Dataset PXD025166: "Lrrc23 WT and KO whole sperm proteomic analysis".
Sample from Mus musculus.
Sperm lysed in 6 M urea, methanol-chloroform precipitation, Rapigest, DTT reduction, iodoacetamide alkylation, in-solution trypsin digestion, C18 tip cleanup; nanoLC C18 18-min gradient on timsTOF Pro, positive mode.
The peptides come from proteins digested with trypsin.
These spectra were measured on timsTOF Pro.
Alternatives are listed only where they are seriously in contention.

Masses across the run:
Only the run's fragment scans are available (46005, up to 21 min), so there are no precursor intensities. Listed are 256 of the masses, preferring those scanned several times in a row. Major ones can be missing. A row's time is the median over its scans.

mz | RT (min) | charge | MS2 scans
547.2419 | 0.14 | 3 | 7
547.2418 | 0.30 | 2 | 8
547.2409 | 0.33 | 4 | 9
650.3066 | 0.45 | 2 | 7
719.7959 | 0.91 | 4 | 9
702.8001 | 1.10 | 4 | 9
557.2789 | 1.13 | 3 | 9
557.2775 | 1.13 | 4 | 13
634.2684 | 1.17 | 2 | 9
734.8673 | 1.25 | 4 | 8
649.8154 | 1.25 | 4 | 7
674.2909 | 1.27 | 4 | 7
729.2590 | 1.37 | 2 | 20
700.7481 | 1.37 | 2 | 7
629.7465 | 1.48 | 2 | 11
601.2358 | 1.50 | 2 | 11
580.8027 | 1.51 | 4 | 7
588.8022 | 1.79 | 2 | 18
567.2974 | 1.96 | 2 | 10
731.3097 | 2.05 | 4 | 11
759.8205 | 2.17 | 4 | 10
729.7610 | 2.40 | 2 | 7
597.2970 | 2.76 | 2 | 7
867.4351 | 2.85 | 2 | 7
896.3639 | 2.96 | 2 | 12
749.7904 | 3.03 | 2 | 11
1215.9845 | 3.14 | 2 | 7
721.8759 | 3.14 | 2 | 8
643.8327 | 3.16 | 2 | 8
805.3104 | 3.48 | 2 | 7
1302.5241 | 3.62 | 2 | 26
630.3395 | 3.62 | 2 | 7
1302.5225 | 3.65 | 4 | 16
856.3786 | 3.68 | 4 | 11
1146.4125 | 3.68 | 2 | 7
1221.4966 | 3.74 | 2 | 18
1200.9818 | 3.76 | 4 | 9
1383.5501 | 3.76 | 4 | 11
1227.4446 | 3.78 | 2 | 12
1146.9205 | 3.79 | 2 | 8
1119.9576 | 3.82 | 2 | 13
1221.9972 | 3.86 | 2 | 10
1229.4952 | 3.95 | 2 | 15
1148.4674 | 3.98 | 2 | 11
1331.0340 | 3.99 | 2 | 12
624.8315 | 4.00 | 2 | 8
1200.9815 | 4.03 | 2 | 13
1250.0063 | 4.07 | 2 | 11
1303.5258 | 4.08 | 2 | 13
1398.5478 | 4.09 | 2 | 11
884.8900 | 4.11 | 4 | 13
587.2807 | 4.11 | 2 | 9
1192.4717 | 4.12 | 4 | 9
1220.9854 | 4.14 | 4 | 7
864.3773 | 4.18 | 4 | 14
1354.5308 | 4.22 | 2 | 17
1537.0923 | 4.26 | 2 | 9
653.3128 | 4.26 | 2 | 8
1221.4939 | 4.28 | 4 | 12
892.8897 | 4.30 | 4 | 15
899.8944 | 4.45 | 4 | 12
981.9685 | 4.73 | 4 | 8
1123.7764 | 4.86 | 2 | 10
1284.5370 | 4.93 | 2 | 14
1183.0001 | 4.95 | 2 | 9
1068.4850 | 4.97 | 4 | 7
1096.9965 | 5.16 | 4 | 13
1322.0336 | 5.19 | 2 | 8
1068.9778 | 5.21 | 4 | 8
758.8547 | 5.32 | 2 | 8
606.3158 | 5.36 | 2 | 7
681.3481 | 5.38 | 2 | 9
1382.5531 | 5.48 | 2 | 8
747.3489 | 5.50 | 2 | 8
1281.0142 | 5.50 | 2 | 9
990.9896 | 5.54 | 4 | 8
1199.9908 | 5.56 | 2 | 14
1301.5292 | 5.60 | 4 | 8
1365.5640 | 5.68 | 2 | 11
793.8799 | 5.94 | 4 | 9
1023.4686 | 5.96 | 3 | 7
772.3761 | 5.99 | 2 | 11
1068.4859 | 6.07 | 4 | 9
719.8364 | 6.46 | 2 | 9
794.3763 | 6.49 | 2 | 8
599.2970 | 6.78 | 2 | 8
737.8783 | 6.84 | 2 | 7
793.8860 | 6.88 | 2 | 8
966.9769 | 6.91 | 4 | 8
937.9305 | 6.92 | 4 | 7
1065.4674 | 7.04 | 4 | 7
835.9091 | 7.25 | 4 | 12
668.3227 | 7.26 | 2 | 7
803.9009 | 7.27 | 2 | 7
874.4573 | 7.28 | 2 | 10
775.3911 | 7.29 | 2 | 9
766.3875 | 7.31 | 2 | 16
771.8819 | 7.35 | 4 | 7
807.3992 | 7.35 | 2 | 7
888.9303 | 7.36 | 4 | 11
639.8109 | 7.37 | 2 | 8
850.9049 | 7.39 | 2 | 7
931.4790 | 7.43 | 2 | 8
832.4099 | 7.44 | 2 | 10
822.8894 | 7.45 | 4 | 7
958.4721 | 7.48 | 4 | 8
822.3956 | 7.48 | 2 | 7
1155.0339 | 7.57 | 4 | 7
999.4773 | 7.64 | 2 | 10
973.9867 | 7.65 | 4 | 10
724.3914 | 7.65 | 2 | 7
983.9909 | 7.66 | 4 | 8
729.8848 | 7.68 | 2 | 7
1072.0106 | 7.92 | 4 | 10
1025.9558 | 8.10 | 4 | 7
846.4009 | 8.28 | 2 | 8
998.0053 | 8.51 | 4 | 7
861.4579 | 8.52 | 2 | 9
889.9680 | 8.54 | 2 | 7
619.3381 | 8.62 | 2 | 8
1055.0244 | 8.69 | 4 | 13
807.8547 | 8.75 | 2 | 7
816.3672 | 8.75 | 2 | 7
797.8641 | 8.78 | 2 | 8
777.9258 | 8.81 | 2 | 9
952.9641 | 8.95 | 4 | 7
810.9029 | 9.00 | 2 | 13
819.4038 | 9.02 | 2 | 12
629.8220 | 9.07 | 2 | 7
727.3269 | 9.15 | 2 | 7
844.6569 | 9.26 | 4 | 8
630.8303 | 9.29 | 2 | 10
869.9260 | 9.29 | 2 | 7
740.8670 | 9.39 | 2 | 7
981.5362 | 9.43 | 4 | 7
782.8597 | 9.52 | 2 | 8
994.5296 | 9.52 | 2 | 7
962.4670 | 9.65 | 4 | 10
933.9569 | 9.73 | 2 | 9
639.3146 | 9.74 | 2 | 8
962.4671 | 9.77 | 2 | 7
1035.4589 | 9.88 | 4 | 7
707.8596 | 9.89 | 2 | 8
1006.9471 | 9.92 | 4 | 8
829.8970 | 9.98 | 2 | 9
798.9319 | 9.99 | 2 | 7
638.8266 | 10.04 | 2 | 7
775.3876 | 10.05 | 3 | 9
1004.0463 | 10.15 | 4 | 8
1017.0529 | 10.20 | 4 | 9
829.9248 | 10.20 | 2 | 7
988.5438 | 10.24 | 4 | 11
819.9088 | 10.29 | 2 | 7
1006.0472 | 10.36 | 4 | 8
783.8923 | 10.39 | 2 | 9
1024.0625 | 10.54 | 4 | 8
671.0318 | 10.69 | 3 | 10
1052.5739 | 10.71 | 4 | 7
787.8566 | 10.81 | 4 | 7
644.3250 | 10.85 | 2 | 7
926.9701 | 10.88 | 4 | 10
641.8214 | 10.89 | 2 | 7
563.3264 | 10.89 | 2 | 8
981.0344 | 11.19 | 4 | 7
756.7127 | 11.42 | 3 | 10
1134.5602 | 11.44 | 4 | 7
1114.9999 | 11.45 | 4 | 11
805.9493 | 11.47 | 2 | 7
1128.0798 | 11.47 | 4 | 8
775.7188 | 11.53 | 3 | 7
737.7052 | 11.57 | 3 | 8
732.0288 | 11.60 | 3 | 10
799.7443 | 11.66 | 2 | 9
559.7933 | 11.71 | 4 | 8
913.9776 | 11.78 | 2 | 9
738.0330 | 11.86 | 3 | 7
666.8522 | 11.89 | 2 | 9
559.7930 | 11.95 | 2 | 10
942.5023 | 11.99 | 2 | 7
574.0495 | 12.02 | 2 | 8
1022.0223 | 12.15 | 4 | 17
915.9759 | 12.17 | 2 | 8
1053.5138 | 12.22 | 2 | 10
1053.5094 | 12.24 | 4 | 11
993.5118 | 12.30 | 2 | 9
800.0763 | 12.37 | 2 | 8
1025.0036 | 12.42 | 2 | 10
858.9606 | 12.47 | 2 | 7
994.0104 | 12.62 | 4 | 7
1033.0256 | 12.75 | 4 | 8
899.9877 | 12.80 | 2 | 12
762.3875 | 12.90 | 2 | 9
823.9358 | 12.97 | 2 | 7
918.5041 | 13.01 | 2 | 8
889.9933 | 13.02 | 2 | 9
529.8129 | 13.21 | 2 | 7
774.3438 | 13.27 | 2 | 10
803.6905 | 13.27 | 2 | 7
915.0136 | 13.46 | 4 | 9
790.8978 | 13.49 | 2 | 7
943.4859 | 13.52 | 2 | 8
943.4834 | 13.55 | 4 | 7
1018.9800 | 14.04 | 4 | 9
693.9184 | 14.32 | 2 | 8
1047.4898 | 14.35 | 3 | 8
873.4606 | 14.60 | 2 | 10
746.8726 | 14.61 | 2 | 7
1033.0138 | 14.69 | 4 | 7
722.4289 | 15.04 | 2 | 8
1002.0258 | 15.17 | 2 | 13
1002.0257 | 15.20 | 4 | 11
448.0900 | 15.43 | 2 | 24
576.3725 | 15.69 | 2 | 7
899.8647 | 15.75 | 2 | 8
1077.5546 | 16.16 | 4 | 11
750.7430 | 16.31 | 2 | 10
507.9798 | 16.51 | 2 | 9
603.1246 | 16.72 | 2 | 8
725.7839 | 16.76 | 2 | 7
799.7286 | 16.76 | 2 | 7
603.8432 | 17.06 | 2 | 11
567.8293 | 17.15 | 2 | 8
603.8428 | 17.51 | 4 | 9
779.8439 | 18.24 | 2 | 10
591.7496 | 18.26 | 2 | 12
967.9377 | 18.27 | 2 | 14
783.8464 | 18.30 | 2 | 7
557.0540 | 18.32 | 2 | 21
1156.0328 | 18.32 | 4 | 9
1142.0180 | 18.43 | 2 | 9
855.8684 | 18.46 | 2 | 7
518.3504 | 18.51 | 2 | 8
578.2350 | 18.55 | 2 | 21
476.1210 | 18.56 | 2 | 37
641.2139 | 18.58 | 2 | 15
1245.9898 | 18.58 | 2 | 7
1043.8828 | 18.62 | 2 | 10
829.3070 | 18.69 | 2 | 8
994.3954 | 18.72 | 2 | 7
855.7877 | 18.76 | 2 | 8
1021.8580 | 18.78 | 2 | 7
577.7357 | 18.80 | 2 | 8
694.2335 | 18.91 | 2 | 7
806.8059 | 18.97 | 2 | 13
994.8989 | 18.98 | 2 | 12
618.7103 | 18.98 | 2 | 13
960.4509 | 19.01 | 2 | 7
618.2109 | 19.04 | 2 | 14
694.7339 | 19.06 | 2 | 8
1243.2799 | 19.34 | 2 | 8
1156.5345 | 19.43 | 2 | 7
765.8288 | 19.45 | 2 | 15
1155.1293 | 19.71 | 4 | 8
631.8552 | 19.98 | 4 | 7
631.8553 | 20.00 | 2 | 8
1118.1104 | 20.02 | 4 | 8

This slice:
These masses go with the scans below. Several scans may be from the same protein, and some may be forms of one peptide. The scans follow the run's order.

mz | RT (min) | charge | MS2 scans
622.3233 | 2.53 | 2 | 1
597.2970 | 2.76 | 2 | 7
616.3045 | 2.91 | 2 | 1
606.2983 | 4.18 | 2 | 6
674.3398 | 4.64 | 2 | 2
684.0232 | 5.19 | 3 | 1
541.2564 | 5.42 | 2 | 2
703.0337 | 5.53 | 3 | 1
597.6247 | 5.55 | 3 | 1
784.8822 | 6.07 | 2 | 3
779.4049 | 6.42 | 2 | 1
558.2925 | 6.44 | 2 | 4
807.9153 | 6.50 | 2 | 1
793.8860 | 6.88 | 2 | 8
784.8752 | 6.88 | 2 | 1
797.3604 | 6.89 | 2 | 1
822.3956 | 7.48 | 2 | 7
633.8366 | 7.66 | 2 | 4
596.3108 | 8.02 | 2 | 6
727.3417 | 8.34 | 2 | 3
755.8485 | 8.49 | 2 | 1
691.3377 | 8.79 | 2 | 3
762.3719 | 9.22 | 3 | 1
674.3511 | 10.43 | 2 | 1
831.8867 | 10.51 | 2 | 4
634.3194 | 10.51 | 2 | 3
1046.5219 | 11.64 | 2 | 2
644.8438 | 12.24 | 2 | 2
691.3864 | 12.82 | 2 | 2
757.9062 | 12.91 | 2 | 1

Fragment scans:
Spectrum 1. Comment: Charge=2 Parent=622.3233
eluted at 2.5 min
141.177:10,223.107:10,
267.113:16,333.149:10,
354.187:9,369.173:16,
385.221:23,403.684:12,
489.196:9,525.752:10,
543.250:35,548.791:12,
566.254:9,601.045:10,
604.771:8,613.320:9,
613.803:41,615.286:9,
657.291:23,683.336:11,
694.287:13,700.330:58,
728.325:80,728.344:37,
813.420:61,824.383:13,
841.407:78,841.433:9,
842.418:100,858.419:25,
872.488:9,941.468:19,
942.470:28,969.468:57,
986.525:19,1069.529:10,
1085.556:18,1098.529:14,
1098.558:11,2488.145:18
Annotated peaks: 543.250 -> b4, 613.320 -> parent-18^2, 613.803 -> parent-17^2, 657.291 -> b5, 700.330 -> a6, 728.325 -> b6, 813.420 -> a7, 824.383 -> b7-17, 841.407 -> b7, 941.468 -> y8-18, 969.468 -> b8
Assignment: (+57.02)-RAEENALQQK [30%] or RAE(+57.02)ENALQQK [15%] or RAEE(+57.02)NALQQK [15%]

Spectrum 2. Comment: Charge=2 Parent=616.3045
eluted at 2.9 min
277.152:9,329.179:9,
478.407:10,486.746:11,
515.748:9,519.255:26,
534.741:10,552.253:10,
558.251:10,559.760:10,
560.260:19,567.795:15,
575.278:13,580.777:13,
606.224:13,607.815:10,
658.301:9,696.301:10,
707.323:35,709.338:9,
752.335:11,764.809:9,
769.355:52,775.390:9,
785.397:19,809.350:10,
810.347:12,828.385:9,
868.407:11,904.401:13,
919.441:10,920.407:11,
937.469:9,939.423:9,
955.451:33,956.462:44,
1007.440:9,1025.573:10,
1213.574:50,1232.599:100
Annotated peaks: 277.152 -> b2, 534.741 -> b9-17^2, 558.251 -> y5-17, 559.760 -> y9^2, 575.278 -> y5, 752.335 -> y6-17, 769.355 -> y6, 785.397 -> b6, 868.407 -> y7, 955.451 -> y8
Assignment: LYSVH(+57.02)QEGNK [90%]

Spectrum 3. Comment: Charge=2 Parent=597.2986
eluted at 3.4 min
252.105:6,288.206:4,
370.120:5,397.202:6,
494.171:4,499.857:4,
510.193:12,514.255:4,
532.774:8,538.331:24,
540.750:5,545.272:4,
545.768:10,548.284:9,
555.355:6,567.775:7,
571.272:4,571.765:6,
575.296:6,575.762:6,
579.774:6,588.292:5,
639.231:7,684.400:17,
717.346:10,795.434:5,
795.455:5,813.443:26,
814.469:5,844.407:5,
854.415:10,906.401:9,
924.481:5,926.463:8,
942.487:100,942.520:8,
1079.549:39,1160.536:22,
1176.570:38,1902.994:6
Annotated peaks: 252.105 -> b2, 288.206 -> y2, 510.193 -> b4, 538.331 -> y5-17, 555.355 -> y5, 588.292 -> parent-18^2, 639.231 -> b5, 684.400 -> y6, 795.434 -> y7-18, 813.443 -> y7, 906.401 -> b8, 924.481 -> y8-18, 942.487 -> y8, 1079.549 -> y9
Assignment: NHEEEVS(-18.01)VLR [85%]

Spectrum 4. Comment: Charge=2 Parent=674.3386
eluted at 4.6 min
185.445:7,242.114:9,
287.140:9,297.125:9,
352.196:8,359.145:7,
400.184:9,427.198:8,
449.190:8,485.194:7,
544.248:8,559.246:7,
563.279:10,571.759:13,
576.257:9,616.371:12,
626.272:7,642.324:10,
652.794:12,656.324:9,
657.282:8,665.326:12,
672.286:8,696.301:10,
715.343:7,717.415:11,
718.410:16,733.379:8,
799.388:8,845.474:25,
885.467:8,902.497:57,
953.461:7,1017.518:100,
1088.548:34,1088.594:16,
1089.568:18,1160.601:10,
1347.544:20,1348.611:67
Annotated peaks: 242.114 -> b3-18, 485.194 -> b6-18, 616.371 -> y5, 665.326 -> parent-18^2, 717.415 -> y6, 845.474 -> y7, 885.467 -> y8-17, 902.497 -> y8, 1017.518 -> y9, 1088.548 -> y10
Assignment: STAADGQTQVEIK [99%]

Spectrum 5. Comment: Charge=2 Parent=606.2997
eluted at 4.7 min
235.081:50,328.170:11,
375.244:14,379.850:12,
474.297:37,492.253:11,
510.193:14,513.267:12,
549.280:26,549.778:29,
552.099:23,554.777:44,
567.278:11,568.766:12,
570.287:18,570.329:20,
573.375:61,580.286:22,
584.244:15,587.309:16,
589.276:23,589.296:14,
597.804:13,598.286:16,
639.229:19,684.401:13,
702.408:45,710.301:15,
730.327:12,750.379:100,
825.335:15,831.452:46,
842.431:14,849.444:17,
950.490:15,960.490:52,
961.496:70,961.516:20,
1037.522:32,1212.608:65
Against scan 3, the neutral mass is about 18.00 Da heavier. Recurring here: that scan's b4 and b5. Moved by the same mass: that scan's y6 to 702.408, y7 to 831.452, y8 to 960.490.
Annotated peaks: 235.081 -> b2-17, 474.297 -> y4, 510.193 -> b4, 549.280 -> y9^2, 549.778 -> y9^2+i, 573.375 -> y5, 639.229 -> b5, 684.401 -> y6-18, 702.408 -> y6, 825.335 -> b7, 831.452 -> y7, 960.490 -> y8
Assignment: NHEEEVSVLR [80%] or NHEEEITALR [15%]

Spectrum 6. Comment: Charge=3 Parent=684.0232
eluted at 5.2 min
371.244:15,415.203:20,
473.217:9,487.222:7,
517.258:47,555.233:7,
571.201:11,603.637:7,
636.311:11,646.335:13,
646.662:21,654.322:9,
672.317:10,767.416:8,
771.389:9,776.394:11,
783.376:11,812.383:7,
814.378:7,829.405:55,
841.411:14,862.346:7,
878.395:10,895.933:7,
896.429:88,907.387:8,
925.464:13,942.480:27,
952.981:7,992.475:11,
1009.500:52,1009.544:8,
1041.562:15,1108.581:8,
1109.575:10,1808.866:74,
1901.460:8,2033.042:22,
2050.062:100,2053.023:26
Annotated peaks: 415.203 -> b7^2, 517.258 -> y5, 636.311 -> y6-18, 654.322 -> y6, 767.416 -> b13^2, 776.394 -> y14^2, 812.383 -> b7-17, 829.405 -> b7, 878.395 -> y8-18, 895.933 -> y16-18^2, 896.429 -> y8, 925.464 -> b8-17, 942.480 -> b8, 992.475 -> y9-17, 1009.500 -> y9, 1041.562 -> b9, 1108.581 -> y10, 1109.575 -> y10+i, 1808.866 -> y16, 2050.062 -> parent
Assignment: LKQESDQLVLNQHPASDK [90%]

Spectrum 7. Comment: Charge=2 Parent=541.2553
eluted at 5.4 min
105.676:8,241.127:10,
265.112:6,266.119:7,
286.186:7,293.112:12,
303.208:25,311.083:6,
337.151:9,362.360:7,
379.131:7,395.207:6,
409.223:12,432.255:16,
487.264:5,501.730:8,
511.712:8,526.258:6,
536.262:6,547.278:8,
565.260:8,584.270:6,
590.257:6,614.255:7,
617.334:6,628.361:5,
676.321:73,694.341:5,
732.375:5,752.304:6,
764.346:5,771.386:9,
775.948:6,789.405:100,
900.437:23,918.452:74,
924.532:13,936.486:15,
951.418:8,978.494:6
Annotated peaks: 265.112 -> a2, 286.186 -> y2-17, 293.112 -> b2, 303.208 -> y2, 395.207 -> y6^2, 432.255 -> y3, 547.278 -> y4, 676.321 -> y5, 771.386 -> y6-18, 789.405 -> y6, 900.437 -> y7-18, 918.452 -> y7
Assignment: YEIEDEKR [90%]

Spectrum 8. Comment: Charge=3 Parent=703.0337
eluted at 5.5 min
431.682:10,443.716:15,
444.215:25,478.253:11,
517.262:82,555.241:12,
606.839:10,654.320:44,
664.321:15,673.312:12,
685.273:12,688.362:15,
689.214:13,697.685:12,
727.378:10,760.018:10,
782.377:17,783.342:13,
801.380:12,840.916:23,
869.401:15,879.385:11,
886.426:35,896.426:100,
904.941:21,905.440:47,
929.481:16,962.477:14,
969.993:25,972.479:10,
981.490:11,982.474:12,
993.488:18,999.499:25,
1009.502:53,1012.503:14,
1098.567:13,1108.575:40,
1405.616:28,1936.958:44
Compared with scan 6, the neutral mass is about 57.03 Da heavier. The peaks in common include that scan's y5, y6, y8, y9 and y10. Moved by the same mass, divided by the ion's charge: scan 6's b7 to 886.426, b7^2 to 443.716, b8 to 999.499.
Annotated peaks: 443.716 -> b7^2, 517.262 -> y5, 654.320 -> y6, 727.378 -> b12^2, 782.377 -> y7, 840.916 -> y15^2, 869.401 -> b7-17, 879.385 -> y8-17, 886.426 -> b7, 896.426 -> y8, 904.941 -> y16^2, 972.479 -> b17-17^2, 981.490 -> b8-18, 982.474 -> b8-17, 999.499 -> b8, 1009.502 -> y9, 1098.567 -> b9, 1108.575 -> y10, 1936.958 -> y17
Assignment: (+57.02)-LKQESDQLVLNQHPASDK [60%] or LK(+57.02)QESDQLVLNQHPASDK [20%]

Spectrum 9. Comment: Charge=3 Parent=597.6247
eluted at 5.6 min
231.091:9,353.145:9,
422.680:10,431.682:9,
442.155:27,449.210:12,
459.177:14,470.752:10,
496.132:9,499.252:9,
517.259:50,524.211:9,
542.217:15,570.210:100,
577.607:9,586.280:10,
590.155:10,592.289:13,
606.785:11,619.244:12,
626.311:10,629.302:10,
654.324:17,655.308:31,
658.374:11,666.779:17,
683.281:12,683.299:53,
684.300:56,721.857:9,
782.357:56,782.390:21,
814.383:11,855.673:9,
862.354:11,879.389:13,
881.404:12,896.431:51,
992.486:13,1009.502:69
Annotated peaks: 442.155 -> b4, 499.252 -> y5-18, 517.259 -> y5, 542.217 -> a5, 570.210 -> b5, 629.302 -> b11-17^2, 654.324 -> y6, 655.308 -> a6, 683.299 -> b6, 721.857 -> b13^2, 782.357 -> b7, 782.390 -> y7, 814.383 -> b15-17^2, 879.389 -> y8-17, 896.431 -> y8, 992.486 -> b9-17, 1009.502 -> b9
Assignment: QES(-18.01)DQLVLNQHPASDK [35%] or QESD(-18.01)QLVLNQHPASDK [25%] or QE(-18.01)SDQLVLNQHPASDK [25%]

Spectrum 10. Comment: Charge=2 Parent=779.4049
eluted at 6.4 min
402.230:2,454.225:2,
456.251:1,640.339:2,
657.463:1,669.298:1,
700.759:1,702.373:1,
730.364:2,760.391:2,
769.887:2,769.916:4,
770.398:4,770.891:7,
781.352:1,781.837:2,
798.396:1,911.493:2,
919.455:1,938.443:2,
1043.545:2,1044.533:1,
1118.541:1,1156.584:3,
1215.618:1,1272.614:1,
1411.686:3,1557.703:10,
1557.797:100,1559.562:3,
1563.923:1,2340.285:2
Annotated peaks: 402.230 -> y4, 456.251 -> b9^2, 640.339 -> b6, 760.391 -> y7, 770.398 -> parent-18^2, 770.891 -> parent-17^2, 798.396 -> b8, 911.493 -> b9, 1156.584 -> b11, 1411.686 -> b14, 1557.797 -> parent
Assignment: RPISADSAIMNPASK [90%]

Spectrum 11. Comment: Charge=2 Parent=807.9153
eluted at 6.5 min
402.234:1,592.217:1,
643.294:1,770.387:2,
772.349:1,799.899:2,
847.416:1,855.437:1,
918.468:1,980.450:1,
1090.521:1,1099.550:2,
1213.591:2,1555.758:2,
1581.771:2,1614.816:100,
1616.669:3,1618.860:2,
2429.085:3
Annotated peaks: 402.234 -> y4, 855.437 -> b8, 918.468 -> y9, 1090.521 -> y10, 1099.550 -> b10, 1213.591 -> b11, 1614.816 -> parent
Assignment: RPISAD(+57.02)SAIMNPASK [30%] or (+57.02)-RPISADSAIMNPASK [10%]

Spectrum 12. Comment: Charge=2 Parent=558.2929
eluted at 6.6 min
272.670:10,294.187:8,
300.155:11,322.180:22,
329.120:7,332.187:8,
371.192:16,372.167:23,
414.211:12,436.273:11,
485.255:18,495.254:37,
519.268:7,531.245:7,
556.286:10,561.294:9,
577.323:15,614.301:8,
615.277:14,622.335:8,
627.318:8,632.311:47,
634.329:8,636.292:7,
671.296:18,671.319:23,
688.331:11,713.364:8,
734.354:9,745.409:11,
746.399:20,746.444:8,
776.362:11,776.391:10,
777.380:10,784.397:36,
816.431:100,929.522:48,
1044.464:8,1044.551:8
Annotated peaks: 300.155 -> b3, 332.187 -> y3, 371.192 -> b4, 372.167 -> internal-HYA, 414.211 -> internal-LHY, 495.254 -> y4, 615.277 -> y5-17, 632.311 -> y5, 745.409 -> y6, 784.397 -> b7, 816.431 -> y7, 929.522 -> y8, 1044.551 -> y9
Assignment: ADIALHYANK [99%]

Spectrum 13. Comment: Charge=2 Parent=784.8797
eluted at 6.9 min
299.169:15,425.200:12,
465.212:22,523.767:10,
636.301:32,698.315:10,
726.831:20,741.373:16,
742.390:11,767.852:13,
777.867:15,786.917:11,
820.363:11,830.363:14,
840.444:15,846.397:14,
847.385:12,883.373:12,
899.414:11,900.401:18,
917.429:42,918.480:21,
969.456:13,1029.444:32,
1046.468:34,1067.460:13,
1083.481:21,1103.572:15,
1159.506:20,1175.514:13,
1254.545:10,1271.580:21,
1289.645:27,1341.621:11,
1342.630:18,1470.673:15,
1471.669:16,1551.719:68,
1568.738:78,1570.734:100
Annotated peaks: no assignments
Assignment: no reliable match

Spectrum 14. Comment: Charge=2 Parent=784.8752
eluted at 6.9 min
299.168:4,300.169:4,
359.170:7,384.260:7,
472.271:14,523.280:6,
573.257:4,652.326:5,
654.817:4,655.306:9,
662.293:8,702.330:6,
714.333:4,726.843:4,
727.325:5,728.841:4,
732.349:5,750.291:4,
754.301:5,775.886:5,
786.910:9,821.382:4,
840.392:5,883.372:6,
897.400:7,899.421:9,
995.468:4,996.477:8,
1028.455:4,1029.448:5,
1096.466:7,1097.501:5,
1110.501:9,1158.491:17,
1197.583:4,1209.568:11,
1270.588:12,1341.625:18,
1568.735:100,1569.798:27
Annotated peaks: 299.168 -> b3, 523.280 -> b5-18, 652.326 -> b6-18, 714.333 -> y6, 726.843 -> y13-17^2, 775.886 -> parent-18^2, 899.421 -> y8, 1028.455 -> y9, 1197.583 -> b11, 1270.588 -> y11, 1341.625 -> y12
Assignment: VQALEEANNDLE(-18.01)NK [15%] or VQALEEANND(-18.01)LENK [10%] or VQALE(-18.01)EANNDLENK [5%]

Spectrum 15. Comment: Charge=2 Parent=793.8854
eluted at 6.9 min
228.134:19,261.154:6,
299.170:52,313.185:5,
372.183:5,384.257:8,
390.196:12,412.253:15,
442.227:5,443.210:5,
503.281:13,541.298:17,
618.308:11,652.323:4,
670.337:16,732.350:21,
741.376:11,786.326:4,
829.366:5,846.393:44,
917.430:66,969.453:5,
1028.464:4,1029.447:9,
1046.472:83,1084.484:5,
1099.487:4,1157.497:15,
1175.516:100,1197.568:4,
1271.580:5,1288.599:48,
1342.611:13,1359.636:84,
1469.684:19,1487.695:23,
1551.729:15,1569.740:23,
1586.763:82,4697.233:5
Annotated peaks: 228.134 -> b2, 261.154 -> y2, 299.170 -> b3, 313.185 -> internal-QAL, 372.183 -> y3-18, 384.257 -> a4, 390.196 -> y3, 412.253 -> b4, 442.227 -> internal-QALE, 443.210 -> internal-ALEE, 503.281 -> y4, 541.298 -> b5, 618.308 -> y5, 652.323 -> b6-18, 670.337 -> b6, 732.350 -> y6, 741.376 -> b7, 829.366 -> y7-17, 846.393 -> y7, 917.430 -> y8, 969.453 -> b9, 1028.464 -> y9-18, 1029.447 -> y9-17, 1046.472 -> y9, 1084.484 -> b10, 1157.497 -> y10-18, 1175.516 -> y10, 1197.568 -> b11, 1271.580 -> y11-17, 1288.599 -> y11, 1342.611 -> y12-17, 1359.636 -> y12, 1469.684 -> y13-18, 1487.695 -> y13, 1586.763 -> parent
Assignment: VQALEEANNDLENK [99%]

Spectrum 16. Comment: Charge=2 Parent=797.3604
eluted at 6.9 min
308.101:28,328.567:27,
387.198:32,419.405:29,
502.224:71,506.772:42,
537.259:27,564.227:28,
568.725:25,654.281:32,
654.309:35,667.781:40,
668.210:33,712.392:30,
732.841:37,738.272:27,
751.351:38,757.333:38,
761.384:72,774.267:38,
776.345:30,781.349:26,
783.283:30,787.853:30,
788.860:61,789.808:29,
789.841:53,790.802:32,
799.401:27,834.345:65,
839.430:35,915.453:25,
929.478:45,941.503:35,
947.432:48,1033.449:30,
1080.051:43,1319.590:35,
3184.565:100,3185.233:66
Annotated peaks: 387.198 -> b3-18, 502.224 -> b4-18, 732.841 -> y12^2, 761.384 -> b6, 788.860 -> parent-17^2, 929.478 -> b8
Assignment: EFKDQLPADEC(+57.02)NK [55%]

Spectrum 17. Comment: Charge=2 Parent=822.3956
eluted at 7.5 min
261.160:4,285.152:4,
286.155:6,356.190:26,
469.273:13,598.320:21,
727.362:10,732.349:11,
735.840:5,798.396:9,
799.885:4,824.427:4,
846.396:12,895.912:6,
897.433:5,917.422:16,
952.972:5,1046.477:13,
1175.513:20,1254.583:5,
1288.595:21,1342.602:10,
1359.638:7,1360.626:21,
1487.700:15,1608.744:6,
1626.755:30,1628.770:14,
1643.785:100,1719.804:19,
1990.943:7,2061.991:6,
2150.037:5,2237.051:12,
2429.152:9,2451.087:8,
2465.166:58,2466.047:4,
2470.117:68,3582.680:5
Against scan 15, the neutral mass is about 57.02 Da heavier. Recurring here: that scan's y6, y7, y8, y9, y10, y11, y12 and y13. Shifted by that mass: scan 15's b2 to 285.152, b3 to 356.190, b4 to 469.273, b5 to 598.320, b6 to 727.362.
Annotated peaks: 261.160 -> y2, 285.152 -> b2, 356.190 -> b3, 469.273 -> b4, 598.320 -> b5, 727.362 -> b6, 732.349 -> y6, 735.840 -> y13-17^2, 798.396 -> b7, 846.396 -> y7, 917.422 -> y8, 1046.477 -> y9, 1175.513 -> y10, 1254.583 -> b11, 1288.595 -> y11, 1342.602 -> y12-17, 1359.638 -> y12, 1487.700 -> y13, 1643.785 -> parent
Assignment: (+57.02)-VQALEEANNDLENK [90%]

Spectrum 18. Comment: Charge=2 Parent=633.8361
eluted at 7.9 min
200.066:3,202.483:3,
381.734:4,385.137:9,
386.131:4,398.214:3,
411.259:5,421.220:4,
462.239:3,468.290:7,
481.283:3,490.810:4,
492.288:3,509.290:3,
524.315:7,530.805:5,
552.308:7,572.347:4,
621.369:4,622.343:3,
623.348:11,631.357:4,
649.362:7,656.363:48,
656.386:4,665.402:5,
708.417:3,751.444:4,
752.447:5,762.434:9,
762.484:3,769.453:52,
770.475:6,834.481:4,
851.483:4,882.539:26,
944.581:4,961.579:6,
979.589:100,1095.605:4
Annotated peaks: 385.137 -> b3, 411.259 -> internal-PIIS, 468.290 -> y4, 552.308 -> y5-17, 649.362 -> internal-PIISTH, 656.363 -> y6, 751.444 -> y7-18, 769.453 -> y7, 882.539 -> y8, 961.579 -> y9-18, 979.589 -> y9
Assignment: (+57.02)-DDPIISTHLAK [65%]

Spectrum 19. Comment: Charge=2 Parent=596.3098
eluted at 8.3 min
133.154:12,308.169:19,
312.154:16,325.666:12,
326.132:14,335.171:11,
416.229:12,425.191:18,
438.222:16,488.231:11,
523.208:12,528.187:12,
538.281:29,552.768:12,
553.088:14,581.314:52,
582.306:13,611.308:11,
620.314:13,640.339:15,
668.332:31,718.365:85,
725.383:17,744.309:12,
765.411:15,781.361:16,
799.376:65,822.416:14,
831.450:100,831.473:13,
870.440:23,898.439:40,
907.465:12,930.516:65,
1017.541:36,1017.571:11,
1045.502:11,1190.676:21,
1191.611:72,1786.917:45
Annotated peaks: 308.169 -> internal-LHG, 325.666 -> b7-18^2, 416.229 -> y7^2, 425.191 -> internal-HGMV, 581.314 -> y5, 611.308 -> b6, 640.339 -> a7, 668.332 -> b7, 718.365 -> y6, 781.361 -> b8-18, 799.376 -> b8, 831.450 -> y7, 870.440 -> a9, 898.439 -> b9, 930.516 -> y8, 1017.541 -> y9, 1045.502 -> b10, 1191.611 -> parent
Assignment: SSSVLHGMVFK [99%]

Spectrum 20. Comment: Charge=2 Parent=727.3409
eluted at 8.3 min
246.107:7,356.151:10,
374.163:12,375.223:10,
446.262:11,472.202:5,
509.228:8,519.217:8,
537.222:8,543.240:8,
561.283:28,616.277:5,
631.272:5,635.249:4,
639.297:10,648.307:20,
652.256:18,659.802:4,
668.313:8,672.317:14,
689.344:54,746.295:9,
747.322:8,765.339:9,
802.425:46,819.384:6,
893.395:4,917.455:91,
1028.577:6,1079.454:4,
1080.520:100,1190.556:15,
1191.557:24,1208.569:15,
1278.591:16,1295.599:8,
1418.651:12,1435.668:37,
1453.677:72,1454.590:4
Annotated peaks: 246.107 -> b3, 356.151 -> b4-18, 374.163 -> b4, 375.223 -> y3, 446.262 -> y4, 472.202 -> internal-DIQD, 519.217 -> b5-18, 537.222 -> b5, 561.283 -> y5, 639.297 -> y11-18^2, 648.307 -> y11^2, 652.256 -> b6, 668.313 -> y12-17^2, 672.317 -> y6-17, 689.344 -> y6, 747.322 -> b7-18, 765.339 -> b7, 802.425 -> y7, 893.395 -> b8, 917.455 -> y8, 1079.454 -> b10, 1080.520 -> y9, 1190.556 -> y10-18, 1191.557 -> y10-17, 1208.569 -> y10, 1278.591 -> y11-17, 1295.599 -> y11, 1453.677 -> parent
Assignment: TGSQYDIQDAIDK [99%]

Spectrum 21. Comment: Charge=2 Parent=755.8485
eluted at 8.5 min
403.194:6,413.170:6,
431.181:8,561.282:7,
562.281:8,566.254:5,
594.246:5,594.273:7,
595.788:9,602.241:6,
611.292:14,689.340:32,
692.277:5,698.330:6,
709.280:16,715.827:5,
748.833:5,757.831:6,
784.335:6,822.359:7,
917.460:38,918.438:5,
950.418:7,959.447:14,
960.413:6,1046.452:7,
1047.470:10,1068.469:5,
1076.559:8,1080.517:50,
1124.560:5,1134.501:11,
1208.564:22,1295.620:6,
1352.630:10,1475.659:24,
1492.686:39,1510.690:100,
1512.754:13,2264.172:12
Against scan 20, this peptide measures about 57.02 Da heavier. Recurring here: scan 20's y5, y6, y8, y9, y10 and y11. Shifted by that mass: scan 20's b4 to 431.181, b5 to 594.246, b6 to 709.280, b7 to 822.359, b8 to 950.418.
Annotated peaks: 403.194 -> a4, 413.170 -> b4-18, 431.181 -> b4, 561.282 -> y5, 566.254 -> a5, 594.246 -> b5, 595.788 -> y10-18^2, 689.340 -> y6, 709.280 -> b6, 822.359 -> b7, 917.460 -> y8, 950.418 -> b8, 1080.517 -> y9, 1208.564 -> y10, 1295.620 -> y11, 1352.630 -> y12, 1510.690 -> parent
Assignment: (+57.02)-TGSQYDIQDAIDK [85%]

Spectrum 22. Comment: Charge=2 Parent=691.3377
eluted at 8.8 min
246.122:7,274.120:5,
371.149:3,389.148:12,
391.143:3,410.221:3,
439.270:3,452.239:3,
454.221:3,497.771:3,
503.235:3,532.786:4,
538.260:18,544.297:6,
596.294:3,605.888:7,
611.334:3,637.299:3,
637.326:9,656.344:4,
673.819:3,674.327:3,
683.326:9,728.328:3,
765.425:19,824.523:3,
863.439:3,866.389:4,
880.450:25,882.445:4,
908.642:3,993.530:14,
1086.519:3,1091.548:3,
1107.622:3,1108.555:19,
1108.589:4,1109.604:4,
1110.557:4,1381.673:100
Annotated peaks: 274.120 -> b2, 389.148 -> b3, 538.260 -> y4, 611.334 -> y10^2, 637.326 -> y5, 728.328 -> b6-17, 765.425 -> y6, 880.450 -> y7, 993.530 -> y8, 1091.548 -> y9-17, 1108.555 -> y9, 1381.673 -> parent
Assignment: C(+57.02)LDLDKVEAYR [99%]

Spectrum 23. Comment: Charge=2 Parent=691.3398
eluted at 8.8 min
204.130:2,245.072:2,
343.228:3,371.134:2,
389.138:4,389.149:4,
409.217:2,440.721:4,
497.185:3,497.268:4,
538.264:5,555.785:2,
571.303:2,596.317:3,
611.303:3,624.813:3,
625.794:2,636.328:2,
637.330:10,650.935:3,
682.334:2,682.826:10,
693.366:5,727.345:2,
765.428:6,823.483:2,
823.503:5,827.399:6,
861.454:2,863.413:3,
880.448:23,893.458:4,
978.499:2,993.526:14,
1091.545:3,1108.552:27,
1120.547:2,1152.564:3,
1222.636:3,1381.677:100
The same precursor as scan 22 and at about the same time. Recurring here: that scan's b3, y4, y5, y6, y7, y8 and y9.
Annotated peaks: 371.134 -> b3-18, 389.149 -> b3, 409.217 -> y3, 440.721 -> y7^2, 497.268 -> y8^2, 538.264 -> y4, 637.330 -> y5, 682.334 -> parent-18^2, 682.826 -> parent-17^2, 727.345 -> b6-18, 765.428 -> y6, 827.399 -> b7-17, 863.413 -> y7-17, 880.448 -> y7, 993.526 -> y8, 1091.545 -> y9-17, 1108.552 -> y9, 1381.677 -> parent
Assignment: C(+57.02)LDLDKVEAYR [99%]

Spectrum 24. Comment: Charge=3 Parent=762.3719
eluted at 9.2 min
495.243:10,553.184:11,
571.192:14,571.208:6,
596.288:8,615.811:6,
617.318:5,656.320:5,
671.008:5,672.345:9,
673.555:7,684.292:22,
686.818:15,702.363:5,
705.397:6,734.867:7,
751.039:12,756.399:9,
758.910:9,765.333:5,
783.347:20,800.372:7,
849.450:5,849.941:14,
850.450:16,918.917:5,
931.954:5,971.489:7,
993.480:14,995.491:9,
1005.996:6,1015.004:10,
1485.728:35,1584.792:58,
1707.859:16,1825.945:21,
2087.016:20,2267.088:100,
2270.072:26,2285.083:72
Annotated peaks: 495.243 -> y4, 571.192 -> b5-17, 684.292 -> b6-17, 686.818 -> y12^2, 734.867 -> y13-17^2, 783.347 -> b7-17, 800.372 -> b7, 849.450 -> y15^2, 993.480 -> y9, 1005.996 -> y18-17^2, 1485.728 -> y13, 1584.792 -> y14, 1825.945 -> y16, 2087.016 -> b19-17, 2285.083 -> parent
Assignment: QESDQLVLNQHPASDKIEAY [90%]

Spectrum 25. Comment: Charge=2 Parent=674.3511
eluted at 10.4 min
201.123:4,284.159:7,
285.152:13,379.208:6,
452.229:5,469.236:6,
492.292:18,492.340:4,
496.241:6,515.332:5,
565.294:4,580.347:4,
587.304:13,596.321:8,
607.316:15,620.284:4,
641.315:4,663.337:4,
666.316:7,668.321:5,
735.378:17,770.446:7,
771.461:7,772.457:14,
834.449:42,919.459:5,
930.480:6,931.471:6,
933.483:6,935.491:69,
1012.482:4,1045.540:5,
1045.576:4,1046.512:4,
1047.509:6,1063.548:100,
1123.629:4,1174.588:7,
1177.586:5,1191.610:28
Annotated peaks: 201.123 -> internal-TV, 285.152 -> b2, 379.208 -> y3, 492.292 -> y4, 587.304 -> y10-18^2, 607.316 -> y5, 735.378 -> y6, 834.449 -> y7, 935.491 -> y8, 1045.540 -> y9-18, 1046.512 -> y9-17, 1047.509 -> y9-17+i, 1063.548 -> y9, 1174.588 -> y10-17, 1191.610 -> y10
Assignment: (+57.02)-VQQTVQDLFGR [80%]

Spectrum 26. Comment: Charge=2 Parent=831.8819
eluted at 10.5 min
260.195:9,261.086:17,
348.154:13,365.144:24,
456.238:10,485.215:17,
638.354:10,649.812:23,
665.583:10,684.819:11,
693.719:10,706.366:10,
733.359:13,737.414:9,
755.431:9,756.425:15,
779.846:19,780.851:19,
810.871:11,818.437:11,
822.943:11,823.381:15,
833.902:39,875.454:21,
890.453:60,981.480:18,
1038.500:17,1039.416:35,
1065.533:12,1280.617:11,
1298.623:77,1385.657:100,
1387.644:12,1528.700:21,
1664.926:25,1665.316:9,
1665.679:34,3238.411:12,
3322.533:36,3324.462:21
Annotated peaks: 260.195 -> y2, 261.086 -> b2-17, 348.154 -> internal-YSP, 365.144 -> b3, 649.812 -> y10^2, 684.819 -> y11-17^2, 823.381 -> parent-17^2, 875.454 -> y7, 1038.500 -> y8, 1280.617 -> y10-18, 1298.623 -> y10, 1385.657 -> y11
Assignment: NYSPYYNTID(+57.02)DLK [20%] or NYSPYYNTIDD(+57.02)LK [20%]

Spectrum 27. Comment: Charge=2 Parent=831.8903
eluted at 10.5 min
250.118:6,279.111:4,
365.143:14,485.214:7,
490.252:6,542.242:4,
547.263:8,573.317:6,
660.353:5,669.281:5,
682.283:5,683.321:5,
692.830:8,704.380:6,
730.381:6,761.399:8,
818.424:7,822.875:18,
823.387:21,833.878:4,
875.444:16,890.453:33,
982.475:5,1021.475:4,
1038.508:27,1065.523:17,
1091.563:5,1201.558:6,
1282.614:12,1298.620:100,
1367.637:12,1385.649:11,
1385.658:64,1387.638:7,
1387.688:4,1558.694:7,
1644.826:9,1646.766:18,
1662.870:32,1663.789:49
Annotated peaks: 250.118 -> a2, 365.143 -> b3, 547.263 -> y4, 660.353 -> y5, 761.399 -> y6, 822.875 -> parent-18^2, 875.444 -> y7, 1021.475 -> y8-17, 1038.508 -> y8, 1201.558 -> y9, 1298.620 -> y10, 1367.637 -> y11-18, 1385.658 -> y11
Assignment: NYSPYYNTIDD(+57.02)LK [20%] or NYSPYYNTID(+57.02)DLK [20%]

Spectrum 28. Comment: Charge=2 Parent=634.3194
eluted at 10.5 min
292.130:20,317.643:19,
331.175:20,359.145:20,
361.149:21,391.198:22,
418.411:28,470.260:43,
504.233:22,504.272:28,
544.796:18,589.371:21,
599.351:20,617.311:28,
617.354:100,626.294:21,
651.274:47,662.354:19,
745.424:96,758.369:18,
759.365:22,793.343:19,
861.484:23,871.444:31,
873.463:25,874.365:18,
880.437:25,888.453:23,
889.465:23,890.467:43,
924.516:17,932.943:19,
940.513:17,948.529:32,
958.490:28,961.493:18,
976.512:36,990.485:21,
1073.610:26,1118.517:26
Annotated peaks: 292.130 -> y2, 361.149 -> y3-18, 504.272 -> b4, 599.351 -> b5-18, 617.354 -> b5, 651.274 -> y6, 745.424 -> b6, 871.444 -> b8-18, 889.465 -> b8, 958.490 -> b9-18, 976.512 -> b9, 1118.517 -> b10-18
Assignment: IKDFLQGSSC(+57.02)I [99%]

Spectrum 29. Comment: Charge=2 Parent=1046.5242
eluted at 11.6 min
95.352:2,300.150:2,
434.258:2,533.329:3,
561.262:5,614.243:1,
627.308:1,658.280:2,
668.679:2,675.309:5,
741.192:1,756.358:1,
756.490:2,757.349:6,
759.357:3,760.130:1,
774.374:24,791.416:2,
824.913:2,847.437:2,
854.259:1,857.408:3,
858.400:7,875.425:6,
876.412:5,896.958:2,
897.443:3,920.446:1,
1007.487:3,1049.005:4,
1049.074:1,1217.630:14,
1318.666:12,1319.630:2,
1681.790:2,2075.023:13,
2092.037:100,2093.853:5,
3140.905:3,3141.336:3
Annotated peaks: 300.150 -> b3, 434.258 -> y4, 533.329 -> y5, 561.262 -> b5, 658.280 -> b6-17, 675.309 -> b6, 756.358 -> b7-18, 757.349 -> b7-17, 774.374 -> b7, 791.416 -> y7, 857.408 -> b8-18, 858.400 -> b8-17, 875.425 -> b8, 896.958 -> y16^2, 920.446 -> y8, 1007.487 -> y9, 1217.630 -> y11, 1318.666 -> y12, 2092.037 -> parent
Assignment: VAEFNNVTPLSEEEVTSVK [99%]

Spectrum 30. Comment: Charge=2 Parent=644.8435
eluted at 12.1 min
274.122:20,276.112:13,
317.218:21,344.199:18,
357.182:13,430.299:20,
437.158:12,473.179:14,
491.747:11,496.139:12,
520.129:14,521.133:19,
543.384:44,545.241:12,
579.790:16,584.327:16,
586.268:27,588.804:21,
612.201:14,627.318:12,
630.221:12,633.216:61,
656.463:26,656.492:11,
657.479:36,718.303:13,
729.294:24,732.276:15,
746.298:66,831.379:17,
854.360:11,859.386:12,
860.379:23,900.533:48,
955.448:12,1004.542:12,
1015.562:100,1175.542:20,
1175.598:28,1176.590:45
Annotated peaks: 317.218 -> y3, 430.299 -> y4, 543.384 -> y5, 579.790 -> y10-17^2, 586.268 -> b5, 718.303 -> a6, 746.298 -> b6, 859.386 -> b7, 1175.598 -> y10
Assignment: LDELDC(+57.02)LIKGI [98%]

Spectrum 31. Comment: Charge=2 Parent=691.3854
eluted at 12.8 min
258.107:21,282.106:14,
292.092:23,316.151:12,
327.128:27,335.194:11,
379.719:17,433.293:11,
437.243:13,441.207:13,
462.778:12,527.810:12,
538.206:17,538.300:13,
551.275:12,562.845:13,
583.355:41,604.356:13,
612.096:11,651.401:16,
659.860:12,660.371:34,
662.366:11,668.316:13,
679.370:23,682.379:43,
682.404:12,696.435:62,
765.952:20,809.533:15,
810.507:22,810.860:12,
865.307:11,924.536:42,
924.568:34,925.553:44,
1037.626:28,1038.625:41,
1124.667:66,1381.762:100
Annotated peaks: 258.107 -> b2, 316.151 -> internal-SID, 327.128 -> b3-18, 462.778 -> y8^2, 562.845 -> y10^2, 583.355 -> y5, 668.316 -> b6-18, 682.379 -> parent-18^2, 696.435 -> y6, 809.533 -> y7, 924.536 -> y8, 1037.626 -> y9, 1124.667 -> y10, 1381.762 -> parent
Assignment: (+57.02)-EASIDILHSIVK [55%] or E(+57.02)ASIDILHSIVK [10%]

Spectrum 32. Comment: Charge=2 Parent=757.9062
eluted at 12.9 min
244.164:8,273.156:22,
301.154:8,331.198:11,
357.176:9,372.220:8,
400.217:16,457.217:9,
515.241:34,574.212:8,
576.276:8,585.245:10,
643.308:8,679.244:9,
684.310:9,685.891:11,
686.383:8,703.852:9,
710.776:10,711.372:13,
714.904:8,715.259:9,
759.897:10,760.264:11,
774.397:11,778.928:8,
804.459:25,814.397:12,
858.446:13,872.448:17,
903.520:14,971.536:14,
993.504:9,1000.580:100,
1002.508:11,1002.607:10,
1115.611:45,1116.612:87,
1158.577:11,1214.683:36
Annotated peaks: 244.164 -> y2, 273.156 -> a4, 301.154 -> b4, 372.220 -> a5, 400.217 -> b5, 515.241 -> b6, 685.891 -> y13^2, 711.372 -> b8, 804.459 -> y7, 903.520 -> y8, 993.504 -> b11-18, 1000.580 -> y9, 1115.611 -> y10, 1158.577 -> b12, 1214.683 -> y11
Assignment: SGGVVDPVNSVFLPK [99%]

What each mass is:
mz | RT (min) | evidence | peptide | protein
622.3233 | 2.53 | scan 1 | (+57.02)-RAEENALQQK (only a guess) | Dsp, if the peptide is right
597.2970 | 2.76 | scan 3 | NHEEEVS(-18.01)VLR | -
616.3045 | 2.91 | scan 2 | LYSVH(+57.02)QEGNK | Cct8
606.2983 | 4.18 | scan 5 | NHEEEVSVLR (uncertain) | -
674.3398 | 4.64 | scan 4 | STAADGQTQVEIK | Hspa9
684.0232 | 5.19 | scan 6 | LKQESDQLVLNQHPASDK | Dsp
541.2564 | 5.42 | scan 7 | YEIEDEKR | Dsp
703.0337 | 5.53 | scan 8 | (+57.02)-LKQESDQLVLNQHPASDK (uncertain) | Dsp, if the peptide is right
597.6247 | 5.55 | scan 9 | QES(-18.01)DQLVLNQHPASDK (site uncertain) | Dsp
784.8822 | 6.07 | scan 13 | unknown | -
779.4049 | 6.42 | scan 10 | RPISADSAIMNPASK | Cltc
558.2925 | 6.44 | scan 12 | ADIALHYANK | Cct8
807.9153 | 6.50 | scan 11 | RPISAD(+57.02)SAIMNPASK (only a guess) | Cltc, if the peptide is right
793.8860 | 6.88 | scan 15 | VQALEEANNDLENK | KRT9 of Homo sapiens (or a close relative), a contaminant
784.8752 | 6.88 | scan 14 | VQALEEANNDLE(-18.01)NK (only a guess) | KRT9 of Homo sapiens (or a close relative), a contaminant, if the peptide is right
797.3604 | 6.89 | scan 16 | EFKDQLPADEC(+57.02)NK (uncertain) | Hspa9, if the peptide is right
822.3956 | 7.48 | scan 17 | (+57.02)-VQALEEANNDLENK | KRT9 of Homo sapiens (or a close relative), a contaminant
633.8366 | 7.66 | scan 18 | (+57.02)-DDPIISTHLAK (uncertain) | Psmd11, if the peptide is right
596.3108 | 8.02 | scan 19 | SSSVLHGMVFK | Cct8
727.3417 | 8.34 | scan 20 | TGSQYDIQDAIDK | Dsp
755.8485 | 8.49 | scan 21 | (+57.02)-TGSQYDIQDAIDK | Dsp
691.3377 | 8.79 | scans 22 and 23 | C(+57.02)LDLDKVEAYR | Dsp
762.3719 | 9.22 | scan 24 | QESDQLVLNQHPASDKIEAY | Dsp
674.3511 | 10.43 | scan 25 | (+57.02)-VQQTVQDLFGR (uncertain) | Hspa9, if the peptide is right
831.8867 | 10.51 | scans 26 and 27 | NYSPYYNTID(+57.02)DLK (only a guess) | KRT9 of Homo sapiens (or a close relative), a contaminant, if the peptide is right
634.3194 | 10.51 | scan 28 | IKDFLQGSSC(+57.02)I | Dsp
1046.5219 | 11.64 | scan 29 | VAEFNNVTPLSEEEVTSVK | Map4
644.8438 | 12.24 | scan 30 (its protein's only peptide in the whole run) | LDELDC(+57.02)LIKGI | Pank2 (rests on one peptide)
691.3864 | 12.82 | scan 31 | (+57.02)-EASIDILHSIVK (uncertain) | Psmd11, if the peptide is right
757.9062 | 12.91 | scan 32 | SGGVVDPVNSVFLPK | Dsp

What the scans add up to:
- Scans 2, 12 and 19: 3 peptides of T-complex protein 1 subunit theta (Cct8, P42932). These scans cover residues 214-224, 298-307 and 467-476 of its 548 residues.
- Scans 6, 7, 9, 20, 21, 22, 23, 24, 28 and 32: 8 peptides of Desmoplakin (Dsp, E9Q557). These scans cover residues 341-362, 810-820, 1128-1135, 2143-2157, 2262-2272 and 2536-2548 of its 2883 residues. Scans 1 and 8 may belong here too.